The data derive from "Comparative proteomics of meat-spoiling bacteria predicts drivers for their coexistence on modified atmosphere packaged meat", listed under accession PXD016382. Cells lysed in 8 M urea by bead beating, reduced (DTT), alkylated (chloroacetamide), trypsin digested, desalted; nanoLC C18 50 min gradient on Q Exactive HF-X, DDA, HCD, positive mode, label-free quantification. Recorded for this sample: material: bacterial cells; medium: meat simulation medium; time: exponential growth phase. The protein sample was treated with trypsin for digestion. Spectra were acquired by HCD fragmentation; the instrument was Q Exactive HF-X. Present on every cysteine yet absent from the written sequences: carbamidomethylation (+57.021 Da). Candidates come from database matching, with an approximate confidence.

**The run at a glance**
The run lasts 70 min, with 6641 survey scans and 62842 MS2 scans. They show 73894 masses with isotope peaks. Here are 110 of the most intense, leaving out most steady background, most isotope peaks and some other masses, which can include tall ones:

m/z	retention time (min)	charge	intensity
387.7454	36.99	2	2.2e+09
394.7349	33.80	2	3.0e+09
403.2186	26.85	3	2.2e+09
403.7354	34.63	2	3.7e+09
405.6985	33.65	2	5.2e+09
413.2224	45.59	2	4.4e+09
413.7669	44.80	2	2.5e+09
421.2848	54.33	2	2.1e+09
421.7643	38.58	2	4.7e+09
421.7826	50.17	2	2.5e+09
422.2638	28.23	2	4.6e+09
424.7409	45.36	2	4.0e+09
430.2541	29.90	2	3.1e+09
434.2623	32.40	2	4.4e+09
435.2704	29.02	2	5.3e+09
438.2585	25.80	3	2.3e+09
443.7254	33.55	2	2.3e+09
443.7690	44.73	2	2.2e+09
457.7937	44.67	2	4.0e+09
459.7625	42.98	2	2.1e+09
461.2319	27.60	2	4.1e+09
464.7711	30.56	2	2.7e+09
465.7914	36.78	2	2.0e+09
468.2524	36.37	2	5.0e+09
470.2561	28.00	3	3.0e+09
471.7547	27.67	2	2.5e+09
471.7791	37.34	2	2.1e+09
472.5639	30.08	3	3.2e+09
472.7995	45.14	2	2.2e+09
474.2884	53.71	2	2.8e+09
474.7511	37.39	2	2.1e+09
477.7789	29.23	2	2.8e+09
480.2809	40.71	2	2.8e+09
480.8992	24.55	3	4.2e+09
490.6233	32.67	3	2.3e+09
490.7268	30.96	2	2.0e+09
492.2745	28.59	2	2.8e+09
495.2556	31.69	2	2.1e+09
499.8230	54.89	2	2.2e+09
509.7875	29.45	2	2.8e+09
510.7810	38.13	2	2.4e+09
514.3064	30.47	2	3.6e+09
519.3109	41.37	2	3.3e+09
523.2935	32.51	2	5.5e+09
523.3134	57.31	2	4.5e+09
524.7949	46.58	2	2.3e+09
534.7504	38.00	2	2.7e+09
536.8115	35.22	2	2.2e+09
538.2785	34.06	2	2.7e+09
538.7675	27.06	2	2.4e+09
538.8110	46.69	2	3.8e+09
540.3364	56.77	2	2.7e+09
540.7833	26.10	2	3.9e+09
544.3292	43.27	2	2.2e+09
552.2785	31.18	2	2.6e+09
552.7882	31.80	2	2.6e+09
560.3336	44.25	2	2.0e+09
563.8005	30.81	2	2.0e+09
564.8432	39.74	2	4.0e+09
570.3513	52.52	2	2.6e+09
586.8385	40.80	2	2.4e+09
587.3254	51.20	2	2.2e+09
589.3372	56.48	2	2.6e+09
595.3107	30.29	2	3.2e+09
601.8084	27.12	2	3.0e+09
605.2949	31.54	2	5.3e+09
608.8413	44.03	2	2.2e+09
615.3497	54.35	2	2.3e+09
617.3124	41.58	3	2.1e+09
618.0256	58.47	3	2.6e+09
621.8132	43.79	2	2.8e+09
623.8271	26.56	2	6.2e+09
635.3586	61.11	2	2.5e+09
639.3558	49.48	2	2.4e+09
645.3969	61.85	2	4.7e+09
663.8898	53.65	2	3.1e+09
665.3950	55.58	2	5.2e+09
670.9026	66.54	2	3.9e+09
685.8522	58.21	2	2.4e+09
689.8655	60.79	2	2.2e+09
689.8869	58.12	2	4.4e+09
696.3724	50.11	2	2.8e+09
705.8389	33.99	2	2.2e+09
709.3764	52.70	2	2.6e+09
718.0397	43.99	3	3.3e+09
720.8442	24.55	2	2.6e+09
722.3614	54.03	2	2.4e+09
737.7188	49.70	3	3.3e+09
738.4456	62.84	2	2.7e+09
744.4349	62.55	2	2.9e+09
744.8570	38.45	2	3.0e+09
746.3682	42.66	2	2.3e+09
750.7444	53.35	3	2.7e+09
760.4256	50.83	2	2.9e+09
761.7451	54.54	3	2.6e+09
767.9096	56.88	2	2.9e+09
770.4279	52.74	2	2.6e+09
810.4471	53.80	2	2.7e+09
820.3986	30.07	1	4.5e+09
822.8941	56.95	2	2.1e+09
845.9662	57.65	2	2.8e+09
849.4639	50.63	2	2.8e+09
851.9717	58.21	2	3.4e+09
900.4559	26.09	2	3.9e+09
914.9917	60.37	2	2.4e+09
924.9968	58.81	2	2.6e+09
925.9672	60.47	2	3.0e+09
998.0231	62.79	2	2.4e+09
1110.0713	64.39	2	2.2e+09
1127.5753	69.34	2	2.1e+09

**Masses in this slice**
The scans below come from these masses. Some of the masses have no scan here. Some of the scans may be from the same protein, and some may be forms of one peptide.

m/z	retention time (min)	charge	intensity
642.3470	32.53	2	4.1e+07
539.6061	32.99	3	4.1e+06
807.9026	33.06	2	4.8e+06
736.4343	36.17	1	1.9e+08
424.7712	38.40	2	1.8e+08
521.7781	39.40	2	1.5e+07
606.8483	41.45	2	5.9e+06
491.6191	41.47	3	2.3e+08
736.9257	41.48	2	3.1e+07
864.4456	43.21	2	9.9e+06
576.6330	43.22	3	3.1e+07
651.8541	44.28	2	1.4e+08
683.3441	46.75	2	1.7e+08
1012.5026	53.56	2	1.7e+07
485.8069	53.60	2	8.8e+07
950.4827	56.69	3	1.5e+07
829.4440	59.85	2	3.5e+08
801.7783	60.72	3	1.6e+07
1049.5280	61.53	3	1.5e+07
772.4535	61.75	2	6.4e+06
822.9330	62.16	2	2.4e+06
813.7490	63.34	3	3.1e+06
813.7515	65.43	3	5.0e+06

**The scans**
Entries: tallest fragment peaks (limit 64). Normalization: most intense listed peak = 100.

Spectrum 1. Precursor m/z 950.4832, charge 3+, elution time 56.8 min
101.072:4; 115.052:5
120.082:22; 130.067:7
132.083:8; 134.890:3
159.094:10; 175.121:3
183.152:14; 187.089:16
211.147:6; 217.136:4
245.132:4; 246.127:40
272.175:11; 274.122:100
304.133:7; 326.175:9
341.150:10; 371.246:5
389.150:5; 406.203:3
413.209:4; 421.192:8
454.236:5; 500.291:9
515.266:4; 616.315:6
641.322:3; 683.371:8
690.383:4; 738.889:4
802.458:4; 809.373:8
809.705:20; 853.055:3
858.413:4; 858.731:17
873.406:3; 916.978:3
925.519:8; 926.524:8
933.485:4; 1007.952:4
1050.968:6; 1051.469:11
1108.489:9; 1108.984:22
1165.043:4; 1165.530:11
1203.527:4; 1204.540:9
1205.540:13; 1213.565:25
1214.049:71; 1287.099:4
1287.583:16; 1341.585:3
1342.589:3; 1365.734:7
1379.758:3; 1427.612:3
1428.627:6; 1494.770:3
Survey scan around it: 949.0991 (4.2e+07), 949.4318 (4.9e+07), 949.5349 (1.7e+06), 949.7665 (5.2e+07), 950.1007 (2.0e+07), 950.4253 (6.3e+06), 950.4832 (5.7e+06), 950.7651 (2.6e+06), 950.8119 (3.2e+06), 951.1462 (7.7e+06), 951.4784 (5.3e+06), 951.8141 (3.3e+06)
Peak annotations: 101.07 = imm(Q); 159.09 = imm(W); 274.12 = a2; 683.37 = y12++; 738.89 = y13-H2O++; 802.46 = y7; 916.98 = y16-NH3++; 1050.97 = b18-H2O++; 1051.47 = b18-NH3++; 1365.73 = y12; 1494.77 = y13
Proposed peptide: WDQEAEQLQQVEPDTHIALADWVK
Posterior probability: 60%
Protein: tRNA (Adenosine(37)-N6)-threonylcarbamoyltransferase complex dimerization subunit type 1 TsaB (tsaB, A0AAW9K3N9), if the peptide is right

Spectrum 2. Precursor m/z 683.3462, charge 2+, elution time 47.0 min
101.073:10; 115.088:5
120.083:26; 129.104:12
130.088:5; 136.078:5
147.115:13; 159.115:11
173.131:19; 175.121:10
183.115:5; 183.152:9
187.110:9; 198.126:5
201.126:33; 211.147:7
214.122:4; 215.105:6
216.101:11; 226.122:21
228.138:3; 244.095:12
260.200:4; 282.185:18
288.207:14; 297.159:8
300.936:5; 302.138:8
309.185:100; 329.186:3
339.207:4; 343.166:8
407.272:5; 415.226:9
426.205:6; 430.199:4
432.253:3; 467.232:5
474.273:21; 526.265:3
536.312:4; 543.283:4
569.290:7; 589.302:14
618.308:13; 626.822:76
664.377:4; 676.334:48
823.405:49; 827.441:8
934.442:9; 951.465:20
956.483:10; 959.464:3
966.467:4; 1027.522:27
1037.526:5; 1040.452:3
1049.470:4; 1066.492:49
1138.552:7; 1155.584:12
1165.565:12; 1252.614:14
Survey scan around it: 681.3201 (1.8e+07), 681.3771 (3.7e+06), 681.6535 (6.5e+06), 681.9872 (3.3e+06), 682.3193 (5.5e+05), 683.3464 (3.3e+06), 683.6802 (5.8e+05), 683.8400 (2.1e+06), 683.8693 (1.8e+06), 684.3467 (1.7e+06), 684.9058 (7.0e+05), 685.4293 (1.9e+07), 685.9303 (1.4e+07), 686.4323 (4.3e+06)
Peak annotations: 101.07 = imm(Q); 120.08 = imm(F); 159.12 = int. SV-CO; 173.13 = a2; 175.12 = y1; 183.12 = b2-H2O; 187.11 = int. SV; 201.13 = b2; 215.11 = int. VD; 216.10 = int. DQ-CO; 244.10 = int. DQ; 282.19 = b3-H2O; 288.21 = y2; 302.14 = int. SVD; 343.17 = int. VDQ; 415.23 = b4; 430.20 = int. SVDQ; 467.23 = y8-H2O++; 474.27 = y4; 543.28 = b5; 589.30 = y5; 676.33 = y6; 823.41 = y7; 934.44 = y8-NH3; 951.47 = y8; 1049.47 = y9-NH3; 1066.49 = y9; 1165.57 = y10
Proposed peptide: LSVDQFSDGEIR
Posterior probability: 99%
Protein: Ribose-phosphate pyrophosphokinase (prs, A0AAW9JZW1)
Likely also present: IPQAEYQEFIK (2+), giving 147.12 = y1; 211.15 = b2; 260.20 = y2; 339.21 = b3; 407.27 = y3; 536.31 = y4; 664.38 = y5; 827.44 = y6; 956.48 = y7; 959.46 = b8; 1027.52 = y8; 1155.58 = y9

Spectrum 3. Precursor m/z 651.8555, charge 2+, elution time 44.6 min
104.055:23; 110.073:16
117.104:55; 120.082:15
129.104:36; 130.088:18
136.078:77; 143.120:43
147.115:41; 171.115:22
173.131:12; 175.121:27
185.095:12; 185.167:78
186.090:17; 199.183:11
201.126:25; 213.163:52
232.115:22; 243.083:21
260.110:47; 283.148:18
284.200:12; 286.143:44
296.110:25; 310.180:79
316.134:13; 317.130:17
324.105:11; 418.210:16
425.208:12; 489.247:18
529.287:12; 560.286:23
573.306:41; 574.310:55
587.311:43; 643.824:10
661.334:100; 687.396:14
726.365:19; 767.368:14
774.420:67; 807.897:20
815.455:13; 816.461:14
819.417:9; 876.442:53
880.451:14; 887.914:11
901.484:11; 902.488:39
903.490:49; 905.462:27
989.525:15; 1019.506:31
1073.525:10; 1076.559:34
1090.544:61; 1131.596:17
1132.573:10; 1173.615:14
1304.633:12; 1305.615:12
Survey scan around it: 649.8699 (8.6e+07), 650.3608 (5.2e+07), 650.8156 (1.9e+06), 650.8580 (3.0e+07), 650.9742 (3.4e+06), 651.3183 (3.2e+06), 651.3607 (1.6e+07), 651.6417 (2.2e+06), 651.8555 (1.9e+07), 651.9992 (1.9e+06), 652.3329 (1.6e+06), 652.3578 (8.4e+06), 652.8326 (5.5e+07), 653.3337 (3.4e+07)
Peak annotations: 104.06 = imm(M); 175.12 = y1; 185.17 = a2; 213.16 = b2; 284.20 = b3; 317.13 = int. ANM; 418.21 = y4; 489.25 = y5; 529.29 = b5; 560.29 = y6; 661.33 = y7; 774.42 = y8; 905.46 = y9; 1019.51 = y10; 1073.53 = y11-NH3; 1090.54 = y11
Proposed peptide: LVANMITAAGADR
Posterior probability: 99%
Protein: Ribose-phosphate pyrophosphokinase (prs, A0AAW9JZW1)
Likely also present: MPSIGTAEELEK (2+), giving 147.12 = y1; 316.13 = b3; 819.42 = y7; 876.44 = y8; 989.53 = y9; 1076.56 = y10; 1173.62 = y11

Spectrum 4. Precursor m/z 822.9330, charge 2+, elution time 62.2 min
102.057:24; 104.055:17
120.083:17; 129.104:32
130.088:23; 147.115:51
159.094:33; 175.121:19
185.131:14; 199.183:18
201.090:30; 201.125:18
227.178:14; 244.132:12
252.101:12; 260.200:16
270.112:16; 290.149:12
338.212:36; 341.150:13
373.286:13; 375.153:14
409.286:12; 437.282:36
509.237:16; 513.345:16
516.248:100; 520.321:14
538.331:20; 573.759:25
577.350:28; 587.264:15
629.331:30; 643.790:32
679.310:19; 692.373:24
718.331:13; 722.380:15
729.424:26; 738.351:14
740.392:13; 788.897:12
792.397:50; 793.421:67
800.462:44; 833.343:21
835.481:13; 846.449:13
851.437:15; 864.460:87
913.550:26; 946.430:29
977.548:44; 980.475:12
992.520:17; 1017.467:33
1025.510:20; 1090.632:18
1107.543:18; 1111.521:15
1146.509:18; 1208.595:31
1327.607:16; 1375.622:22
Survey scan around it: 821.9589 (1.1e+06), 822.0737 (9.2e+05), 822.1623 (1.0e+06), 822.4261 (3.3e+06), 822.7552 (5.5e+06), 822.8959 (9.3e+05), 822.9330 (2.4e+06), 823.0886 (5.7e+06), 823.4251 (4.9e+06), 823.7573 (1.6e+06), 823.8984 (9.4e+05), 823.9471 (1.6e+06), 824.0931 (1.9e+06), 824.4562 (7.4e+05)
Peak annotations: 102.06 = imm(E); 175.12 = y1; 290.15 = y2; 338.21 = b3; 409.29 = a4; 437.28 = b4; 516.25 = y4; 520.32 = b5-H2O; 538.33 = b5; 629.33 = y5; 722.38 = b7-H2O; 740.39 = b7; 792.40 = y6; 992.52 = y8; 1107.54 = y9; 1208.60 = y10
Proposed peptide: (pyro)-QLIVTDSIYLPEDR
Posterior probability: 90%
Protein: Ribose-phosphate pyrophosphokinase (prs, A0AAW9JZW1)
Likely also present: FGISEMEITDEAFR (2+), giving 738.35 = y6; 851.44 = y7; 980.48 = y8; 1111.52 = y9; 1327.61 = y11

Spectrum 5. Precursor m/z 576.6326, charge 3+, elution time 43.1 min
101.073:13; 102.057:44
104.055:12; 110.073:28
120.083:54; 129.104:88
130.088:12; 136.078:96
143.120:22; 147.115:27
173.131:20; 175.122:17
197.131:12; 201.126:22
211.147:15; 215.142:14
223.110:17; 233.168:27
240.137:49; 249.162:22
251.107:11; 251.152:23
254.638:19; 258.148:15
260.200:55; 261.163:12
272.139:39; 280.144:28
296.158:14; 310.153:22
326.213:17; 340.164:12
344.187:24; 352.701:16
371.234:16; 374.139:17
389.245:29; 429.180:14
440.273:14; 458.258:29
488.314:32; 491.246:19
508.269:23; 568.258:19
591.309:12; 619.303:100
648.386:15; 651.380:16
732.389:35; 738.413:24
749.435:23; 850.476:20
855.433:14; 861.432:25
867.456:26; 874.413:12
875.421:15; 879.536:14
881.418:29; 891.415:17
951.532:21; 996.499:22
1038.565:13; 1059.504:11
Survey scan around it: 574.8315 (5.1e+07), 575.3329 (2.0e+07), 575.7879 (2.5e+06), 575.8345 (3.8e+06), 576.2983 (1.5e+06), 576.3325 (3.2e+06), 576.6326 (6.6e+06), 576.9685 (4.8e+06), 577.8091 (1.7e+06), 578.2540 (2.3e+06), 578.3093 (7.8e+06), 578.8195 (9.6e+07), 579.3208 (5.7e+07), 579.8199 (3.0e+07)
Peak annotations: 101.07 = imm(Q); 102.06 = imm(E); 110.07 = imm(H); 136.08 = imm(Y); 260.20 = y2; 280.14 = b3; 310.15 = b6++; 340.16 = int. PNQ; 371.23 = y3-H2O; 389.25 = y3; 488.31 = y4; 491.25 = b5; 591.31 = a6; 619.30 = b6; 651.38 = y5; 732.39 = b7; 738.41 = y6; 861.43 = b8; 867.46 = y7; 996.50 = y8; 1059.50 = b10-H2O
Proposed peptide: AAHPNQLEESYVEKI
Posterior probability: 99%
Protein: tRNA (Adenosine(37)-N6)-threonylcarbamoyltransferase complex dimerization subunit type 1 TsaB (tsaB, A0AAW9K3N9)

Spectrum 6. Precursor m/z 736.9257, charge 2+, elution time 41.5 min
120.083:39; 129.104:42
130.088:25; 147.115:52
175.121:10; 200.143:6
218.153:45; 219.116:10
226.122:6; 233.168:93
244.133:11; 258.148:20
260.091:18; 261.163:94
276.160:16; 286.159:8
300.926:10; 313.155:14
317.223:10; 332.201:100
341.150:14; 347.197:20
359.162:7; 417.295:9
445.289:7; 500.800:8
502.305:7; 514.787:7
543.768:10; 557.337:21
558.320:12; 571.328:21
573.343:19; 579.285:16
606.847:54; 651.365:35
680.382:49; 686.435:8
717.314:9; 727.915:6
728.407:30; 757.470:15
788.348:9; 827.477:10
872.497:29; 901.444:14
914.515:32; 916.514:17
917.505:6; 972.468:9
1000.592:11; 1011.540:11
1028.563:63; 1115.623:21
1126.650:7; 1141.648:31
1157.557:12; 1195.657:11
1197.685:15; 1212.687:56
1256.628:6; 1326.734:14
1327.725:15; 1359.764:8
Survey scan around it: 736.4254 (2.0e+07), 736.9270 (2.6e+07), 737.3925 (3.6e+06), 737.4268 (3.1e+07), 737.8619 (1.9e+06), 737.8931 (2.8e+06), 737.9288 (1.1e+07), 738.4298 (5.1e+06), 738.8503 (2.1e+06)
Peak annotations: 120.08 = imm(F); 129.10 = y1-H2O; 130.09 = y1-NH3; 147.12 = y1; 219.12 = int. FA; 233.17 = a2; 258.15 = y2-H2O; 261.16 = b2; 276.16 = y2; 332.20 = b3; 347.20 = y3; 417.30 = a4; 445.29 = b4; 514.79 = y9++; 557.34 = y5; 571.33 = y10++; 606.85 = y11++; 680.38 = y12++; 727.92 = p-H2O++; 728.41 = p-NH3++; 914.52 = y8; 916.51 = b8; 1011.54 = y9-NH3; 1028.56 = y9; 1126.65 = b10; 1141.65 = y10; 1195.66 = y11-NH3; 1197.69 = b11; 1212.69 = y11; 1326.73 = b12; 1359.76 = y12
Proposed peptide: IFALNSNRPLAEK
Posterior probability: 99%
Protein: Ribose-phosphate pyrophosphokinase (prs, A0AAW9JZW1)

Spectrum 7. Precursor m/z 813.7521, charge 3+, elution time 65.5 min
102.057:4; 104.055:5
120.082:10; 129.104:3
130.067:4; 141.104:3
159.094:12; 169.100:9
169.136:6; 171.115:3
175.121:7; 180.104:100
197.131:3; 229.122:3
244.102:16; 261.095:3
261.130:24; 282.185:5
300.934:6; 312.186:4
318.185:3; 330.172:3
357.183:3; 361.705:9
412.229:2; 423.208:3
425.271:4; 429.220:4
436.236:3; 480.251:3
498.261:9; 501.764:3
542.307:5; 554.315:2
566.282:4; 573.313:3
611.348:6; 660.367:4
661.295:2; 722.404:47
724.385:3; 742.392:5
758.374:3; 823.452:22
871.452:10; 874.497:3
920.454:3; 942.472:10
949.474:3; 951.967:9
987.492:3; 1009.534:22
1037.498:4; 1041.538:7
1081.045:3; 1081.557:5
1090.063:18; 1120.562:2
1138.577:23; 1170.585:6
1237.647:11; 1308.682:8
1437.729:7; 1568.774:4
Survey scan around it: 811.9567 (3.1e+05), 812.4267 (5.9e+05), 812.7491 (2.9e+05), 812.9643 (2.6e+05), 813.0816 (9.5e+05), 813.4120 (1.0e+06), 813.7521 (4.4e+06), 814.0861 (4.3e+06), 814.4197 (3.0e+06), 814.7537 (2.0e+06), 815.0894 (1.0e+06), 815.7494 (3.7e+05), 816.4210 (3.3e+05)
Peak annotations: 102.06 = imm(E); 104.06 = imm(M); 141.10 = int. PA-CO; 159.09 = imm(W); 169.10 = int. PA; 171.12 = int. AV; 175.12 = y1; 197.13 = b2-CH4SO; 229.12 = int. DL; 261.10 = int. ME; 261.13 = b2; 282.19 = int. PAI; 330.17 = int. ITD; 361.71 = y6++; 412.23 = y7++; 425.27 = y3; 429.22 = b4; 498.26 = int. PAITD; 542.31 = b5; 554.32 = y4; 611.35 = int. PAITDL; 722.40 = y6; 823.45 = y7; 949.47 = y16++; 1009.53 = y8; 1041.54 = y18++; 1081.05 = y19-H2O++; 1090.06 = y19++; 1120.56 = y9-H2O; 1138.58 = y9; 1237.65 = y10; 1308.68 = y11; 1437.73 = y12; 1568.77 = y13
Proposed peptide: LM(ox)PAITDLMEAVEWTPAELHR
Posterior probability: 99%
Protein: tRNA (Adenosine(37)-N6)-threonylcarbamoyltransferase complex dimerization subunit type 1 TsaB (tsaB, A0AAW9K3N9)

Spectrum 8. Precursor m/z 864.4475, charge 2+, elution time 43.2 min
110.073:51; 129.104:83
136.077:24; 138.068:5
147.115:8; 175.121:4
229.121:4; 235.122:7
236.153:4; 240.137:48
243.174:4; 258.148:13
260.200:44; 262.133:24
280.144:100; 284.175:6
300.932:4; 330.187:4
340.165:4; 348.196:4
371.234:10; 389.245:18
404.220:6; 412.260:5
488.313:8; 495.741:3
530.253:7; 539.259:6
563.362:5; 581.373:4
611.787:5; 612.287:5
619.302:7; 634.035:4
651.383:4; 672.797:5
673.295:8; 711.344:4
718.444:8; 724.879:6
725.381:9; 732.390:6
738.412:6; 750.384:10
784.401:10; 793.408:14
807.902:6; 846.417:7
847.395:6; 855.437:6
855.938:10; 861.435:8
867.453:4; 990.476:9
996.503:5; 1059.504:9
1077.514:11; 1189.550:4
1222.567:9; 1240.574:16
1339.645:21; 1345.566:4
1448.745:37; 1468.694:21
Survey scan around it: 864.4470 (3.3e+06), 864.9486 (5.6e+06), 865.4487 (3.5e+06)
Same neutral mass as scan 5, in a different charge state and at about the same time. Recurring here: that scan's b8, y2, y3, y4, y5, y6, y7 and y8.
Peak annotations: 110.07 = imm(H); 136.08 = imm(Y); 229.12 = int. VE; 235.12 = int. HP; 240.14 = int. EK-H2O; 243.17 = y2-NH3; 258.15 = int. EK; 260.20 = y2; 262.13 = b3-H2O; 280.14 = b3; 340.17 = int. PNQ; 371.23 = y3-H2O; 389.25 = y3; 488.31 = y4; 495.74 = b9++; 530.25 = b10-H2O++; 539.26 = b10++; 611.79 = b11-H2O++; 612.29 = b11-H2O++ isotope; 619.30 = b6; 651.38 = y5; 711.34 = int. PNQLEE; 724.88 = y12++; 725.38 = y12++ isotope; 732.39 = b7; 738.41 = y6; 784.40 = y13-H2O++; 793.41 = y13++; 855.44 = p-H2O++; 855.94 = p-NH3++; 861.44 = b8; 867.45 = y7; 990.48 = b9; 996.50 = y8; 1059.50 = b10-H2O; 1077.51 = b10; 1222.57 = b11-H2O; 1240.57 = b11; 1339.65 = b12; 1448.75 = y12; 1468.69 = b13
Proposed peptide: AAHPNQLEESYVEKI
Posterior probability: 99%
Protein: tRNA (Adenosine(37)-N6)-threonylcarbamoyltransferase complex dimerization subunit type 1 TsaB (tsaB, A0AAW9K3N9)

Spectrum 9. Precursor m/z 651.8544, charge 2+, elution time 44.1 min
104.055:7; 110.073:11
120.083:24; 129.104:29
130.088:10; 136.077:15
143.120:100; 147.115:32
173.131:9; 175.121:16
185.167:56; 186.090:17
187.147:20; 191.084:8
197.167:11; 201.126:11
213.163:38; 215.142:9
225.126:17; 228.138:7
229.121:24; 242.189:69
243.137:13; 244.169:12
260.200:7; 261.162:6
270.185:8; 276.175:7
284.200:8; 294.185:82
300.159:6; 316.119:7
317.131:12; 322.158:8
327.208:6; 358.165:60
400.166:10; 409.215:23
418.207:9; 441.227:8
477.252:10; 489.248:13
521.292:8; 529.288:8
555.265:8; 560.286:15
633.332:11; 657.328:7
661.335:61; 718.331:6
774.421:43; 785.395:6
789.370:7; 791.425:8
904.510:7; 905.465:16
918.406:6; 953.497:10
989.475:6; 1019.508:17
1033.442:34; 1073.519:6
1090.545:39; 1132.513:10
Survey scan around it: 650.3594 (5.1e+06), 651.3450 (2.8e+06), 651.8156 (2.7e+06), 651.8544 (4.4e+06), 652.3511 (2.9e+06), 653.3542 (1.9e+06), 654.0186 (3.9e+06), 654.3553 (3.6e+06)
Same precursor as scan 3 and at about the same time. Shared peaks include that scan's y4, y5, y6, y7, y8, y9, y10 and y11.
Peak annotations: 104.06 = imm(M); 175.12 = y1; 185.17 = a2; 213.16 = b2; 284.20 = b3; 317.13 = int. ANM; 418.21 = y4; 489.25 = y5; 529.29 = b5; 560.29 = y6; 661.34 = y7; 774.42 = y8; 905.47 = y9; 1019.51 = y10; 1073.52 = y11-NH3; 1090.55 = y11
Proposed peptide: LVANMITAAGADR
Posterior probability: 99%
Protein: Ribose-phosphate pyrophosphokinase (prs, A0AAW9JZW1)

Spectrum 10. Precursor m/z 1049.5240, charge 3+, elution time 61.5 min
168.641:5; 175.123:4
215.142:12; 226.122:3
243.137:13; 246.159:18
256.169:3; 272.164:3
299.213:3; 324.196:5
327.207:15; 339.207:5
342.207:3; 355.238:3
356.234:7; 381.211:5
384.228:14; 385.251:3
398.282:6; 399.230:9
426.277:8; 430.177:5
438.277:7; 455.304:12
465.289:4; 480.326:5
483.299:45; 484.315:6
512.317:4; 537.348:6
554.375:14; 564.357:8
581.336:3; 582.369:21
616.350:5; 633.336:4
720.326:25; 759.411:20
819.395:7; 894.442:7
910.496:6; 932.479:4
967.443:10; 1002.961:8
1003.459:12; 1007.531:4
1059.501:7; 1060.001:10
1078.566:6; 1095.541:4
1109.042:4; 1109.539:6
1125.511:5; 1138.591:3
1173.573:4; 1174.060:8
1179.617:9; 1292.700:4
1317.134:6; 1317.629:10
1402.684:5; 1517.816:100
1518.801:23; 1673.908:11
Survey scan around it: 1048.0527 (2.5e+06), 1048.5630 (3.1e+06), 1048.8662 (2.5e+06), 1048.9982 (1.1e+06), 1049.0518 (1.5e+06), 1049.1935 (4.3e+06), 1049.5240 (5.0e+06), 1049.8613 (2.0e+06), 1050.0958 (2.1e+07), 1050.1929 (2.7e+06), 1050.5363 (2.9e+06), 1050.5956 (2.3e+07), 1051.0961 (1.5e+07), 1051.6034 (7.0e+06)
Peak annotations: 175.12 = y1; 215.14 = a2; 243.14 = b2; 246.16 = y2; 324.20 = b3-H2O; 342.21 = b3; 399.23 = b4; 512.32 = b5; 581.34 = b6-H2O; 720.33 = y6; 819.40 = y7; 910.50 = b9-H2O; 932.48 = y8; 967.44 = y17++; 1002.96 = y18++; 1003.46 = y18++ isotope; 1059.50 = y19++; 1060.00 = y19++ isotope; 1095.54 = y9; 1109.04 = y20++; 1109.54 = y20++ isotope; 1317.13 = y24++; 1317.63 = y24++ isotope
Proposed peptide: ELVGISSLEVLAGNCQGANHYIVPMMDAR at M+2
Posterior probability: 35%
Alternative assignments: ELVGISSLEVLAGNCQGAN(deam)HYIVPMMDAR at M+1 (25%); ELVGISSLEVLAGN(deam)CQGANHYIVPMMDAR at M+1 (20%); ELVGISSLEVLAGNCQ(deam)GANHYIVPMMDAR at M+1 (5%)
The 1 Da shift has two readings: isotope or deamidation.
Protein: tRNA (Adenosine(37)-N6)-threonylcarbamoyltransferase complex dimerization subunit type 1 TsaB (tsaB, A0AAW9K3N9)

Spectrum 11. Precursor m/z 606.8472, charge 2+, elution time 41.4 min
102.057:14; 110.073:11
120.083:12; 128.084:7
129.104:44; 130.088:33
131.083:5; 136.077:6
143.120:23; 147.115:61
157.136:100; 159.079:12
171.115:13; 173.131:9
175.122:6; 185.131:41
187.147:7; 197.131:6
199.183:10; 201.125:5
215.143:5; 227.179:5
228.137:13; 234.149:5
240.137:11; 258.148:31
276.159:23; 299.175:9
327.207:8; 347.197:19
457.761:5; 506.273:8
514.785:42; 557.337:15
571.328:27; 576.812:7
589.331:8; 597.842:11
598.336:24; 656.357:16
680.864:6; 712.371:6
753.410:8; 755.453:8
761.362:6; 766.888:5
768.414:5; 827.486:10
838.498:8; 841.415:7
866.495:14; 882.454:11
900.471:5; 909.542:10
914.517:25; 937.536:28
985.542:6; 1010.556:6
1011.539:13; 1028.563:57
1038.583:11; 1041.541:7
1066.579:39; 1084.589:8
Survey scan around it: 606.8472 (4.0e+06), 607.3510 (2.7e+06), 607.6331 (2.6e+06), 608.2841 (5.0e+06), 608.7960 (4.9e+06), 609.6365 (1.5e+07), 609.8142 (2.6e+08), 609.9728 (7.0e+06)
Compared with scan 6, the neutral mass is about 260.16 Da lighter. The two peak together, so the shorter may have broken off the longer in the ion source. Shared peaks include that scan's y1, y2, y3, y5, y8, y9, y9++ and y10++. Shifted by that mass: scan 6's b4 to 185.13 (b2 here), b8 to 656.36 (b6 here), b10 to 866.50 (b8 here), b11 to 937.54 (b9 here), b12 to 1066.58 (b10 here).
Peak annotations: 102.06 = imm(E); 129.10 = y1-H2O; 130.09 = y1-NH3; 147.12 = y1; 157.14 = a2; 185.13 = b2; 228.14 = int. LN; 258.15 = y2-H2O; 276.16 = y2; 299.18 = b3; 347.20 = y3; 457.76 = y8++; 506.27 = y9-NH3++; 514.79 = y9++; 557.34 = y5; 571.33 = y10++; 597.84 = p-H2O++; 598.34 = p-NH3++; 656.36 = b6; 753.41 = b7; 827.49 = y7; 838.50 = a8; 866.50 = b8; 909.54 = a9; 914.52 = y8; 937.54 = b9; 1010.56 = y9-H2O; 1011.54 = y9-NH3; 1028.56 = y9; 1038.58 = a10; 1066.58 = b10
Proposed peptide: ALNSNRPLAEK
Posterior probability: 99%
Protein: Ribose-phosphate pyrophosphokinase (prs, A0AAW9JZW1)

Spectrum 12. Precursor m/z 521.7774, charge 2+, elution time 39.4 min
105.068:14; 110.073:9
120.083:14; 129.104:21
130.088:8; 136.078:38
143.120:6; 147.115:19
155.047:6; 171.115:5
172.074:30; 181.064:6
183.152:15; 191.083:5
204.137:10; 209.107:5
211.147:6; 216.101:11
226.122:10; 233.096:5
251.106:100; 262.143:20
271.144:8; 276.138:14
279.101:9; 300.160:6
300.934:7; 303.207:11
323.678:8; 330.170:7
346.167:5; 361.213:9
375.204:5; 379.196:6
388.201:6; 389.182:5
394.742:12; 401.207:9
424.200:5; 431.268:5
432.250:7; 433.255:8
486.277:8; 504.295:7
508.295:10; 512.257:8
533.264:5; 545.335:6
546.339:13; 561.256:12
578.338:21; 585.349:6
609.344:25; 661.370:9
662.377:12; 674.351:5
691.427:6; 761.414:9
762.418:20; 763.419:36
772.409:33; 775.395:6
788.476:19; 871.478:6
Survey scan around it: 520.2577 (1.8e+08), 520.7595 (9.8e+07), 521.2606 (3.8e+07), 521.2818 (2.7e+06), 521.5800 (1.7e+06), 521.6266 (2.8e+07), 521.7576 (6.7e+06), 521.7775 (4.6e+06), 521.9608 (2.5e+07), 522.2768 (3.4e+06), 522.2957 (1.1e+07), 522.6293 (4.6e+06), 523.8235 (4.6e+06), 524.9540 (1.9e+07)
Peak annotations: 136.08 = imm(Y); 155.05 = b2-NH3; 172.07 = b2; 271.14 = b3; 508.30 = y4; 609.34 = y5; 772.41 = y6; 871.48 = y7
Proposed peptide: GNVYTGLYR
Posterior probability: 99%
Protein: tRNA (Adenosine(37)-N6)-threonylcarbamoyltransferase complex dimerization subunit type 1 TsaB (tsaB, A0AAW9K3N9)
Likely also present: DYTDLAVDK (2+), giving 147.12 = y1; 262.14 = y2; 279.10 = b2; 361.21 = y3; 432.25 = y4; 545.34 = y5; 761.41 = y7

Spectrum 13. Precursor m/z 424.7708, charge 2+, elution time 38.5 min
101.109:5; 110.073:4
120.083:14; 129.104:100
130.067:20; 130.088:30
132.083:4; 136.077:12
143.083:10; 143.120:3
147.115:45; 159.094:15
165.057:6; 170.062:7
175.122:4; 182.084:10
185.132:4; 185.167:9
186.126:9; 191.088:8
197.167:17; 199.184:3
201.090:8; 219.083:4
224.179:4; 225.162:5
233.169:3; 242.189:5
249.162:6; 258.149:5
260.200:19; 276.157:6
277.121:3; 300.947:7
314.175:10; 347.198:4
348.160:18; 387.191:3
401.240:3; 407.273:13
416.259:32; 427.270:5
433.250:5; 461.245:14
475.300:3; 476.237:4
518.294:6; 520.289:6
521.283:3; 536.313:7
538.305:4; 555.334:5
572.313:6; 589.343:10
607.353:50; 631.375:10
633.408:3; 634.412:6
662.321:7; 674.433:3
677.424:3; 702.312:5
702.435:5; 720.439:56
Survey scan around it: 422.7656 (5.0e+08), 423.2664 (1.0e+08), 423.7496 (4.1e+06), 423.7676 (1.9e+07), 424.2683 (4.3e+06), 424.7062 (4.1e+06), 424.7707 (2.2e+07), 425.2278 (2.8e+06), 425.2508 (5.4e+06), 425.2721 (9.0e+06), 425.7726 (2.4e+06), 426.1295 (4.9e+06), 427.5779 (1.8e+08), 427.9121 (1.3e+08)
Peak annotations: 101.11 = a1; 120.08 = imm(F); 129.10 = y1-H2O; 130.09 = y1-NH3; 147.12 = y1; 185.13 = int. LA; 201.09 = int. AE; 224.18 = b2-H2O; 225.16 = b2-NH3; 242.19 = b2; 260.20 = y2; 277.12 = int. EF; 314.18 = int. LAE; 348.16 = int. AEF; 407.27 = y3; 416.26 = p-NH3++; 461.25 = int. LAEF; 536.31 = y4; 572.31 = b5-NH3; 589.34 = b5; 607.35 = y5; 720.44 = y6
Proposed peptide: KLAEFLK
Posterior probability: 99%
Protein: Ribose-phosphate pyrophosphokinase (prs, A0AAW9JZW1)

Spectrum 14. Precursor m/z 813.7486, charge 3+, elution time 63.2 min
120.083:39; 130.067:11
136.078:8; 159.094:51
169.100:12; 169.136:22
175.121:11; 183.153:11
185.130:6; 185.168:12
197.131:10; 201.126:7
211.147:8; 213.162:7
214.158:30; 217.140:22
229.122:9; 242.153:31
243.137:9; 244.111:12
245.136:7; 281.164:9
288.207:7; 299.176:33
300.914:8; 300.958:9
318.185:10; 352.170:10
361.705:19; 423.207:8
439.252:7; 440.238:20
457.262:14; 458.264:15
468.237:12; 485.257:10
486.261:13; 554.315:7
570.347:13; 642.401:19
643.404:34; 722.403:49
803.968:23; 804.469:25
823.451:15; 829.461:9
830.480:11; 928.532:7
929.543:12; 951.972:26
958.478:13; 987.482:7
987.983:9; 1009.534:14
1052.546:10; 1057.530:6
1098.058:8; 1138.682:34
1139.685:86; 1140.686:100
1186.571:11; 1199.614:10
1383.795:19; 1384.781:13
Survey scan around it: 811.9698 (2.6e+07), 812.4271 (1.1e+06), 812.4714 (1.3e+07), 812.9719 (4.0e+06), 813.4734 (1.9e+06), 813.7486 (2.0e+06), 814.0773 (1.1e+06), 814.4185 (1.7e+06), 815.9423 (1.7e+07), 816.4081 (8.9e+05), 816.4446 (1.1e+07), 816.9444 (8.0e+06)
The same precursor as scan 7, but 2 min earlier. A modification may sit on another residue here, which would move the fragments between the two sites. Shared peaks include scan 7's y1, y4, y6, y6++, y7 and y8.
Peak annotations: 159.09 = imm(W); 175.12 = y1; 217.14 = a2; 245.14 = b2; 361.71 = y6++; 554.32 = y4; 722.40 = y6; 823.45 = y7; 1009.53 = y8; 1098.06 = y19++
Proposed peptide: LMPAITDLM(ox)EAVEWTPAELHR
Posterior probability: 90%
Protein: tRNA (Adenosine(37)-N6)-threonylcarbamoyltransferase complex dimerization subunit type 1 TsaB (tsaB, A0AAW9K3N9)

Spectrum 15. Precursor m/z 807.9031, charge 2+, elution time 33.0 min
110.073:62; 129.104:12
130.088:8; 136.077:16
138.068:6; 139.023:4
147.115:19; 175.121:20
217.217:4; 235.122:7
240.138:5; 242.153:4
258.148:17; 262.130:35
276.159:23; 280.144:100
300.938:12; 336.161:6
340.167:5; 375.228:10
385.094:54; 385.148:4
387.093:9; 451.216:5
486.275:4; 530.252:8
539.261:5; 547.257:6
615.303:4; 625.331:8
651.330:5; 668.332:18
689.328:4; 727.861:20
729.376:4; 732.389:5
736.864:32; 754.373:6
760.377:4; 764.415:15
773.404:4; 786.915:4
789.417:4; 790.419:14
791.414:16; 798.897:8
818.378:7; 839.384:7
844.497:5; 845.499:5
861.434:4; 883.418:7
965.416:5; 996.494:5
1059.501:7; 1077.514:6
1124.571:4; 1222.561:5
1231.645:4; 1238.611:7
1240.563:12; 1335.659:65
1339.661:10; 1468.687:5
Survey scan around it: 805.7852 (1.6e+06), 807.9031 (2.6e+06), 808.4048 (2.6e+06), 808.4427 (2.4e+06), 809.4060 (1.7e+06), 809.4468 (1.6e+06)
Against scan 5, this peptide measures about 113.08 Da lighter. Shared peaks include scan 5's b3, b7 and b8. Shifted by that mass: scan 5's y2 to 147.12 (y1 here), y3 to 276.16 (y2 here), y4 to 375.23 (y3 here), y6 to 625.33 (y5 here), y7 to 754.37 (y6 here).
Peak annotations: 110.07 = imm(H); 129.10 = y1-H2O; 130.09 = y1-NH3; 136.08 = imm(Y); 147.12 = y1; 235.12 = int. HP; 242.15 = int. QL; 258.15 = y2-H2O; 262.13 = b3-H2O; 276.16 = y2; 280.14 = b3; 340.17 = int. PNQ; 375.23 = y3; 530.25 = b10-H2O++; 539.26 = b10++; 625.33 = y5; 668.33 = y11++; 727.86 = y12-H2O++; 732.39 = b7; 736.86 = y12++; 754.37 = y6; 798.90 = p-H2O++; 861.43 = b8; 883.42 = y7; 996.49 = y8; 1059.50 = b10-H2O; 1077.51 = b10; 1124.57 = y9; 1222.56 = b11-H2O; 1238.61 = y10; 1240.56 = b11; 1335.66 = y11; 1339.66 = b12; 1468.69 = b13
Proposed peptide: AAHPNQLEESYVEK
Posterior probability: 99%
Protein: tRNA (Adenosine(37)-N6)-threonylcarbamoyltransferase complex dimerization subunit type 1 TsaB (tsaB, A0AAW9K3N9)

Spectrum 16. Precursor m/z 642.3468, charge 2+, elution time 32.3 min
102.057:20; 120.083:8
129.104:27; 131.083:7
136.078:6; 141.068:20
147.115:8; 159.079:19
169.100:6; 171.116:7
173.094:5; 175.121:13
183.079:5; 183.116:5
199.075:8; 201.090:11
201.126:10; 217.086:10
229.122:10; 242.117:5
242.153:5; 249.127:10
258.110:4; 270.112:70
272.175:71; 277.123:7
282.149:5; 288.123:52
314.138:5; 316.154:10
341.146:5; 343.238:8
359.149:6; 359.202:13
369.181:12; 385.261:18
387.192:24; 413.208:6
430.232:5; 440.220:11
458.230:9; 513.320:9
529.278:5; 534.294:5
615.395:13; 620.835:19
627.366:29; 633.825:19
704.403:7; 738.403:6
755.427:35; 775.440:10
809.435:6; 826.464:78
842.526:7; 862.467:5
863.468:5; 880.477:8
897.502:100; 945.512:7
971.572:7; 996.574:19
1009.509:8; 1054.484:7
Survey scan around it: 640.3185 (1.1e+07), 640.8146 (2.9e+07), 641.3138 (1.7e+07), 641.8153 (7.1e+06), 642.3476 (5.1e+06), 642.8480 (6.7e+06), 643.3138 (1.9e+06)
Peak annotations: 102.06 = imm(E); 131.08 = a2; 141.07 = b2-H2O; 159.08 = b2; 171.12 = int. VA; 175.12 = y1; 199.08 = int. SE-H2O; 201.13 = int. EV-CO; 217.09 = int. SE; 229.12 = int. EV; 242.15 = int. QL; 270.11 = b3-H2O; 272.18 = y2; 288.12 = b3; 316.15 = int. SEV; 369.18 = b4-H2O; 385.26 = y3; 387.19 = b4; 430.23 = a5; 440.22 = b5-H2O; 458.23 = b5; 513.32 = y4; 627.37 = y5; 738.40 = y6-NH3; 755.43 = y6; 809.44 = y7-NH3; 826.46 = y7; 880.48 = y8-NH3; 897.50 = y8; 996.57 = y9
Proposed peptide: ASEVAAQNQLPR
Posterior probability: 99%
Protein: tRNA (Adenosine(37)-N6)-threonylcarbamoyltransferase complex dimerization subunit type 1 TsaB (tsaB, A0AAW9K3N9)

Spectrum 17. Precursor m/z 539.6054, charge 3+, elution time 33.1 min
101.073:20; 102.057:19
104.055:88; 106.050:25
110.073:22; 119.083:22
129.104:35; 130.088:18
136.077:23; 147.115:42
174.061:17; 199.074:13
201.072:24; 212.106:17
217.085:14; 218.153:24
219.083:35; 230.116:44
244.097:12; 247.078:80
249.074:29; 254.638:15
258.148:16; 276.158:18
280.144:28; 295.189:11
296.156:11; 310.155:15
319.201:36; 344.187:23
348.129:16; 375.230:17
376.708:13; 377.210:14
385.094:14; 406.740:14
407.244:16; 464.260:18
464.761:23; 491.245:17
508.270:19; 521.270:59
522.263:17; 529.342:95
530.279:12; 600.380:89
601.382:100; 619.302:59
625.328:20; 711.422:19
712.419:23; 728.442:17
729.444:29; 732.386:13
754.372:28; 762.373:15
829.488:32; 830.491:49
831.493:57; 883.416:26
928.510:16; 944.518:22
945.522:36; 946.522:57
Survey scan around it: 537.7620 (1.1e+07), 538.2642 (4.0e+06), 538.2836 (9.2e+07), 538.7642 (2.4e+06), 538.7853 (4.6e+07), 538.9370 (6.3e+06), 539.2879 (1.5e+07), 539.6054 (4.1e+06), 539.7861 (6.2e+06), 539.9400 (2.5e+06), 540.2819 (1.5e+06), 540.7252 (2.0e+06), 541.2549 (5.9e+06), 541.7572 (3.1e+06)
Peak annotations: 101.07 = imm(Q); 102.06 = imm(E); 110.07 = imm(H); 129.10 = y1-H2O; 130.09 = y1-NH3; 136.08 = imm(Y); 147.12 = y1; 258.15 = y2-H2O; 276.16 = y2; 280.14 = b3; 310.16 = b6++; 375.23 = y3; 491.25 = b5; 521.27 = y4-NH3; 619.30 = b6; 625.33 = y5; 732.39 = b7; 754.37 = y6; 883.42 = y7
Proposed peptide: AAHPNQLEESYVEK at M+2
Posterior probability: 99%
Protein: tRNA (Adenosine(37)-N6)-threonylcarbamoyltransferase complex dimerization subunit type 1 TsaB (tsaB, A0AAW9K3N9)

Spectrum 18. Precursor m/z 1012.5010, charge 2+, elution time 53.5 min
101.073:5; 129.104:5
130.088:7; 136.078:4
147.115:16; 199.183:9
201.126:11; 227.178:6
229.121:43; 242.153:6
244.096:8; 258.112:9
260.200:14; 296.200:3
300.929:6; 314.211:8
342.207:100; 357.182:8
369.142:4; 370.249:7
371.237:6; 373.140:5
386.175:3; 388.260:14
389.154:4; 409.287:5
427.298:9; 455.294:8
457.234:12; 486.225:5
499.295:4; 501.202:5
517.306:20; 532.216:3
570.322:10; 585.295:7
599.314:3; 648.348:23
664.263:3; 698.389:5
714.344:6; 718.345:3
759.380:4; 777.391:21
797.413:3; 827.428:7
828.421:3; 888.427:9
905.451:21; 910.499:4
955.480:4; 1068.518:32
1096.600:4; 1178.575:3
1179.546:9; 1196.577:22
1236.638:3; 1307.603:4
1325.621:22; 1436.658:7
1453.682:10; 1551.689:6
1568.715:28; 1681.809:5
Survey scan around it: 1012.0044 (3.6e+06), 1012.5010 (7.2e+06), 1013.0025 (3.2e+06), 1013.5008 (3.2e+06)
Peak annotations: -
Proposed peptide: no confident match

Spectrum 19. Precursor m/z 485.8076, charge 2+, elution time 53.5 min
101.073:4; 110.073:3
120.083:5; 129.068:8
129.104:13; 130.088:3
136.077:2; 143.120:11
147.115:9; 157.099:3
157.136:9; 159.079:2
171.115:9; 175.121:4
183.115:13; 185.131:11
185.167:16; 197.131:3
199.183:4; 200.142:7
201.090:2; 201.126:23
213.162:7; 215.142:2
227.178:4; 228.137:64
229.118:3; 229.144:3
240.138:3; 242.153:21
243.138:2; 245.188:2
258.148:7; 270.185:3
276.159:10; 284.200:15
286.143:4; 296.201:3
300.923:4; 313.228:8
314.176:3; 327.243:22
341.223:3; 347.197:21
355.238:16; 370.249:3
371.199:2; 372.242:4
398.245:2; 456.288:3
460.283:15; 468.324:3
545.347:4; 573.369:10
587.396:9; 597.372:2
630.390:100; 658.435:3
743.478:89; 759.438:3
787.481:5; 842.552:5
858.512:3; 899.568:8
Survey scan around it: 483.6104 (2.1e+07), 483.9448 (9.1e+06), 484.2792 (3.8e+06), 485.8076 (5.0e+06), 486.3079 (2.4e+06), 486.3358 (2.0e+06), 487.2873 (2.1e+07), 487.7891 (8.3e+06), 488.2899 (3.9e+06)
Peak annotations: 101.07 = a2; 129.07 = b2; 129.10 = y1-H2O; 130.09 = y1-NH3; 143.12 = int. LG-CO; 147.12 = y1; 157.10 = int. GV; 157.14 = int. LA-CO; 171.12 = int. LG; 185.13 = int. LA; 185.17 = int. VL-CO; 199.18 = int. LL-CO; 200.14 = a3; 201.09 = int. AE; 213.16 = int. VL; 227.18 = int. LL; 228.14 = b3; 258.15 = y2-H2O; 270.19 = int. GVL; 276.16 = y2; 284.20 = int. LGL; 313.23 = a4; 314.18 = int. LAE; 341.22 = b4; 347.20 = y3; 355.24 = int. GLLA; 370.25 = a5; 372.24 = y7++; 398.25 = b5; 460.28 = y4; 573.37 = y5; 630.39 = y6; 743.48 = y7; 842.55 = y8; 899.57 = y9
Proposed peptide: AGVLGLLAEK
Posterior probability: 99%
Protein: tRNA (Adenosine(37)-N6)-threonylcarbamoyltransferase complex dimerization subunit type 1 TsaB (tsaB, A0AAW9K3N9)

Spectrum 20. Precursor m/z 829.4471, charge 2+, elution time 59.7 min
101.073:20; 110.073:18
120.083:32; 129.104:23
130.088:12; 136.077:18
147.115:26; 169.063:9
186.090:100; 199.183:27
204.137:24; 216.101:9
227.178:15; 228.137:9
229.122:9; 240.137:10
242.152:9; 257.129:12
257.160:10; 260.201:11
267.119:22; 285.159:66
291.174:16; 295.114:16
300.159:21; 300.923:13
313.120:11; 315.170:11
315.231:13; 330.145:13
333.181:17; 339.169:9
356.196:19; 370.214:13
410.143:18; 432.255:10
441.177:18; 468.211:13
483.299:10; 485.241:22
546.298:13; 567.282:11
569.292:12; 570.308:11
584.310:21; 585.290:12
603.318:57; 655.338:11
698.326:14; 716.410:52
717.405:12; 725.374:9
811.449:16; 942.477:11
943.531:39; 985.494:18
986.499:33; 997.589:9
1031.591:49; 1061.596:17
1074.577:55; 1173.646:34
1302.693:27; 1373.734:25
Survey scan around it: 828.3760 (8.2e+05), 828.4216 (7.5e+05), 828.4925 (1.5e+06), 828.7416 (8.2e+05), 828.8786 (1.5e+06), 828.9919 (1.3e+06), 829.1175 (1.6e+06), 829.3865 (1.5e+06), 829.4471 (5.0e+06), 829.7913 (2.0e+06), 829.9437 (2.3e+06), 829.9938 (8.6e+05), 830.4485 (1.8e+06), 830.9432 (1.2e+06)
Peak annotations: 129.10 = y1-H2O; 130.09 = y1-NH3; 147.12 = y1; 169.06 = b2-NH3; 186.09 = b2; 199.18 = int. II-CO; 204.14 = y2; 227.18 = int. II; 228.14 = int. NI; 229.12 = int. EV; 257.16 = a3; 285.16 = b3; 300.16 = int. VAE; 315.17 = y3-H2O; 333.18 = y3; 339.17 = b4-NH3; 356.20 = b4; 432.26 = y4; 468.21 = b5-NH3; 485.24 = b5; 546.30 = y5; 567.28 = b6-NH3; 584.31 = b6; 603.32 = y6; 698.33 = b7-NH3; 716.41 = y7; 942.48 = b9; 943.53 = y9; 1074.58 = y10; 1173.65 = y11; 1302.69 = y12; 1373.73 = y13
Proposed peptide: ANVAEVMNIIGNVEGK
Posterior probability: 99%
Protein: Ribose-phosphate pyrophosphokinase (prs, A0AAW9JZW1)

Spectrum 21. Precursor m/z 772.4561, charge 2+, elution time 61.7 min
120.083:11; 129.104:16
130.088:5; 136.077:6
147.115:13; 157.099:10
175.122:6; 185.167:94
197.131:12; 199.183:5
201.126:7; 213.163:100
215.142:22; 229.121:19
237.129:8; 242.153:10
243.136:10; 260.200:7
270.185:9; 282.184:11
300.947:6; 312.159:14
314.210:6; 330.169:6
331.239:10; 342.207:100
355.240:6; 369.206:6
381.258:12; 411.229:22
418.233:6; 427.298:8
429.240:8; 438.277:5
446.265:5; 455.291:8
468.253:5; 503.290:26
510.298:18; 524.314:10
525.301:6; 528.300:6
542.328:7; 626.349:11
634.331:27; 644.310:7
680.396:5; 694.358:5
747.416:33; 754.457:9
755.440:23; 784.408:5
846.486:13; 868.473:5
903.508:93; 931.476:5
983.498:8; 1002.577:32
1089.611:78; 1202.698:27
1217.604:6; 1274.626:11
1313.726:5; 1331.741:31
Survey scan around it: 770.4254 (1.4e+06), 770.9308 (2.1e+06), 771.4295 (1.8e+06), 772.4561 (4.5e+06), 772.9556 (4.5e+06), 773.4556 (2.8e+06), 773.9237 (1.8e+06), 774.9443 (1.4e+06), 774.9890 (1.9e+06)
Peak annotations: 129.10 = y1-H2O; 130.09 = y1-NH3; 147.12 = y1; 157.10 = int. VG; 185.17 = a2; 201.13 = int. IS; 213.16 = b2; 215.14 = int. EI-CO; 229.12 = int. VE; 243.14 = int. EI; 260.20 = y2; 270.19 = int. GVL; 312.16 = int. EIS-H2O; 314.21 = a3; 330.17 = int. EIS; 331.24 = y3; 342.21 = b3; 427.30 = a4; 429.24 = y4-NH3; 446.27 = y4; 455.29 = b4; 503.29 = y5; 524.31 = b5-H2O; 542.33 = b5; 634.33 = y6; 747.42 = y7; 846.49 = y8; 903.51 = y9; 1002.58 = y10; 1089.61 = y11; 1202.70 = y12; 1313.73 = y13-H2O; 1331.74 = y13
Proposed peptide: IVEISVGVLMGDAIK
Posterior probability: 99%
Protein: Ribose-phosphate pyrophosphokinase (prs, A0AAW9JZW1)

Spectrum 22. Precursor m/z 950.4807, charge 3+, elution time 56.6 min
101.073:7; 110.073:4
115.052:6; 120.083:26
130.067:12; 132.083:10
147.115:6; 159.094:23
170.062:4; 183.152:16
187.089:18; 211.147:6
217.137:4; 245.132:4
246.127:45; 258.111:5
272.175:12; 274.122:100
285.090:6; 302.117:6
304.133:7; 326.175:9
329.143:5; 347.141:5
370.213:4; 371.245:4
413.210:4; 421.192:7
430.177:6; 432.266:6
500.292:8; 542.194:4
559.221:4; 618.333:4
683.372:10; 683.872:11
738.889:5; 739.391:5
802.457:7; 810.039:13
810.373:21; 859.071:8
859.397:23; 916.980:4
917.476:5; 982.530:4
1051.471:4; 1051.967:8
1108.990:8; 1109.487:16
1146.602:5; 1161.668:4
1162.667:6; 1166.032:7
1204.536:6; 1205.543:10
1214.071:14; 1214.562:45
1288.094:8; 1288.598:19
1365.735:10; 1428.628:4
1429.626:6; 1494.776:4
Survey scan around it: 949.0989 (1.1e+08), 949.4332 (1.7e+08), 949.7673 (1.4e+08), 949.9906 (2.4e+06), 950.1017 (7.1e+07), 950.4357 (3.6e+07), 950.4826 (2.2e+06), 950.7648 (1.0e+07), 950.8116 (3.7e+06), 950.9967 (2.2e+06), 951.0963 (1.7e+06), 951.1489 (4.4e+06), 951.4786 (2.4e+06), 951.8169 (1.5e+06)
Peak annotations: 101.07 = imm(Q); 110.07 = imm(H); 147.12 = y1; 159.09 = imm(W); 274.12 = a2; 302.12 = b2; 326.18 = int. VEP; 370.21 = int. QLQ; 430.18 = b3; 432.27 = y3; 542.19 = b4-NH3; 559.22 = b4; 618.33 = y5; 683.37 = y12++; 683.87 = y12++ isotope; 738.89 = y13-H2O++; 739.39 = y13-H2O++ isotope; 802.46 = y7; 916.98 = y16-NH3++; 917.48 = y16-NH3++ isotope; 1365.74 = y12; 1494.78 = y13
Proposed peptide: WDQEAEQLQQVEPDTHIALADWVK
Posterior probability: 90%
Protein: tRNA (Adenosine(37)-N6)-threonylcarbamoyltransferase complex dimerization subunit type 1 TsaB (tsaB, A0AAW9K3N9)

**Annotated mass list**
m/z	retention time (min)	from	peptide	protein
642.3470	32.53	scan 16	ASEVAAQNQLPR	tsaB
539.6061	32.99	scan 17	AAHPNQLEESYVEK at M+2	tsaB
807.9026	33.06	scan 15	AAHPNQLEESYVEK	tsaB
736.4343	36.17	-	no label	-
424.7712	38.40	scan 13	KLAEFLK	prs
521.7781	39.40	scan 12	GNVYTGLYR	tsaB
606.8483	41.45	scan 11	ALNSNRPLAEK	prs
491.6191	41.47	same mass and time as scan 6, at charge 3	IFALNSNRPLAEK	prs
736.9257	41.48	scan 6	IFALNSNRPLAEK	prs
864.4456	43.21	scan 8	AAHPNQLEESYVEKI	tsaB
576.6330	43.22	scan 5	AAHPNQLEESYVEKI	tsaB
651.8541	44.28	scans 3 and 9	LVANMITAAGADR	prs
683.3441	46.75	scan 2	LSVDQFSDGEIR	prs
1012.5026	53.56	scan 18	no label	-
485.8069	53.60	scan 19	AGVLGLLAEK	tsaB
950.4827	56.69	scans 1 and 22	WDQEAEQLQQVEPDTHIALADWVK	tsaB
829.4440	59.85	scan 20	ANVAEVMNIIGNVEGK	prs
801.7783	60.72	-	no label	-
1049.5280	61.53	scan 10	ELVGISSLEVLAGNCQGANHYIVPMMDAR at M+2 (uncertain)	tsaB
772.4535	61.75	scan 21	IVEISVGVLMGDAIK	prs
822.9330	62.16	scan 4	(pyro)-QLIVTDSIYLPEDR	prs
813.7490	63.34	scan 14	LMPAITDLM(ox)EAVEWTPAELHR	tsaB
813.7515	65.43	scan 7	LM(ox)PAITDLMEAVEWTPAELHR	tsaB

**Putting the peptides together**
- Scans 2, 3, 4, 6, 9, 11, 13, 20 and 21: 8 peptides of Ribose-phosphate pyrophosphokinase (prs, A0AAW9JZW1). These scans cover residues 12-24, 36-47, 117-129, 186-192, 205-220, 274-287 and 292-306 of its 327 residues.
- Scans 5, 7, 8, 10, 12, 14, 15, 16, 17, 19 and 22: 8 peptides of tRNA (Adenosine(37)-N6)-threonylcarbamoyltransferase complex dimerization subunit type 1 TsaB (tsaB, A0AAW9K3N9). These scans cover residues 39-59, 89-117, 119-151, 182-203 and 228-242 of its 242 residues. Scan 1 may belong here too.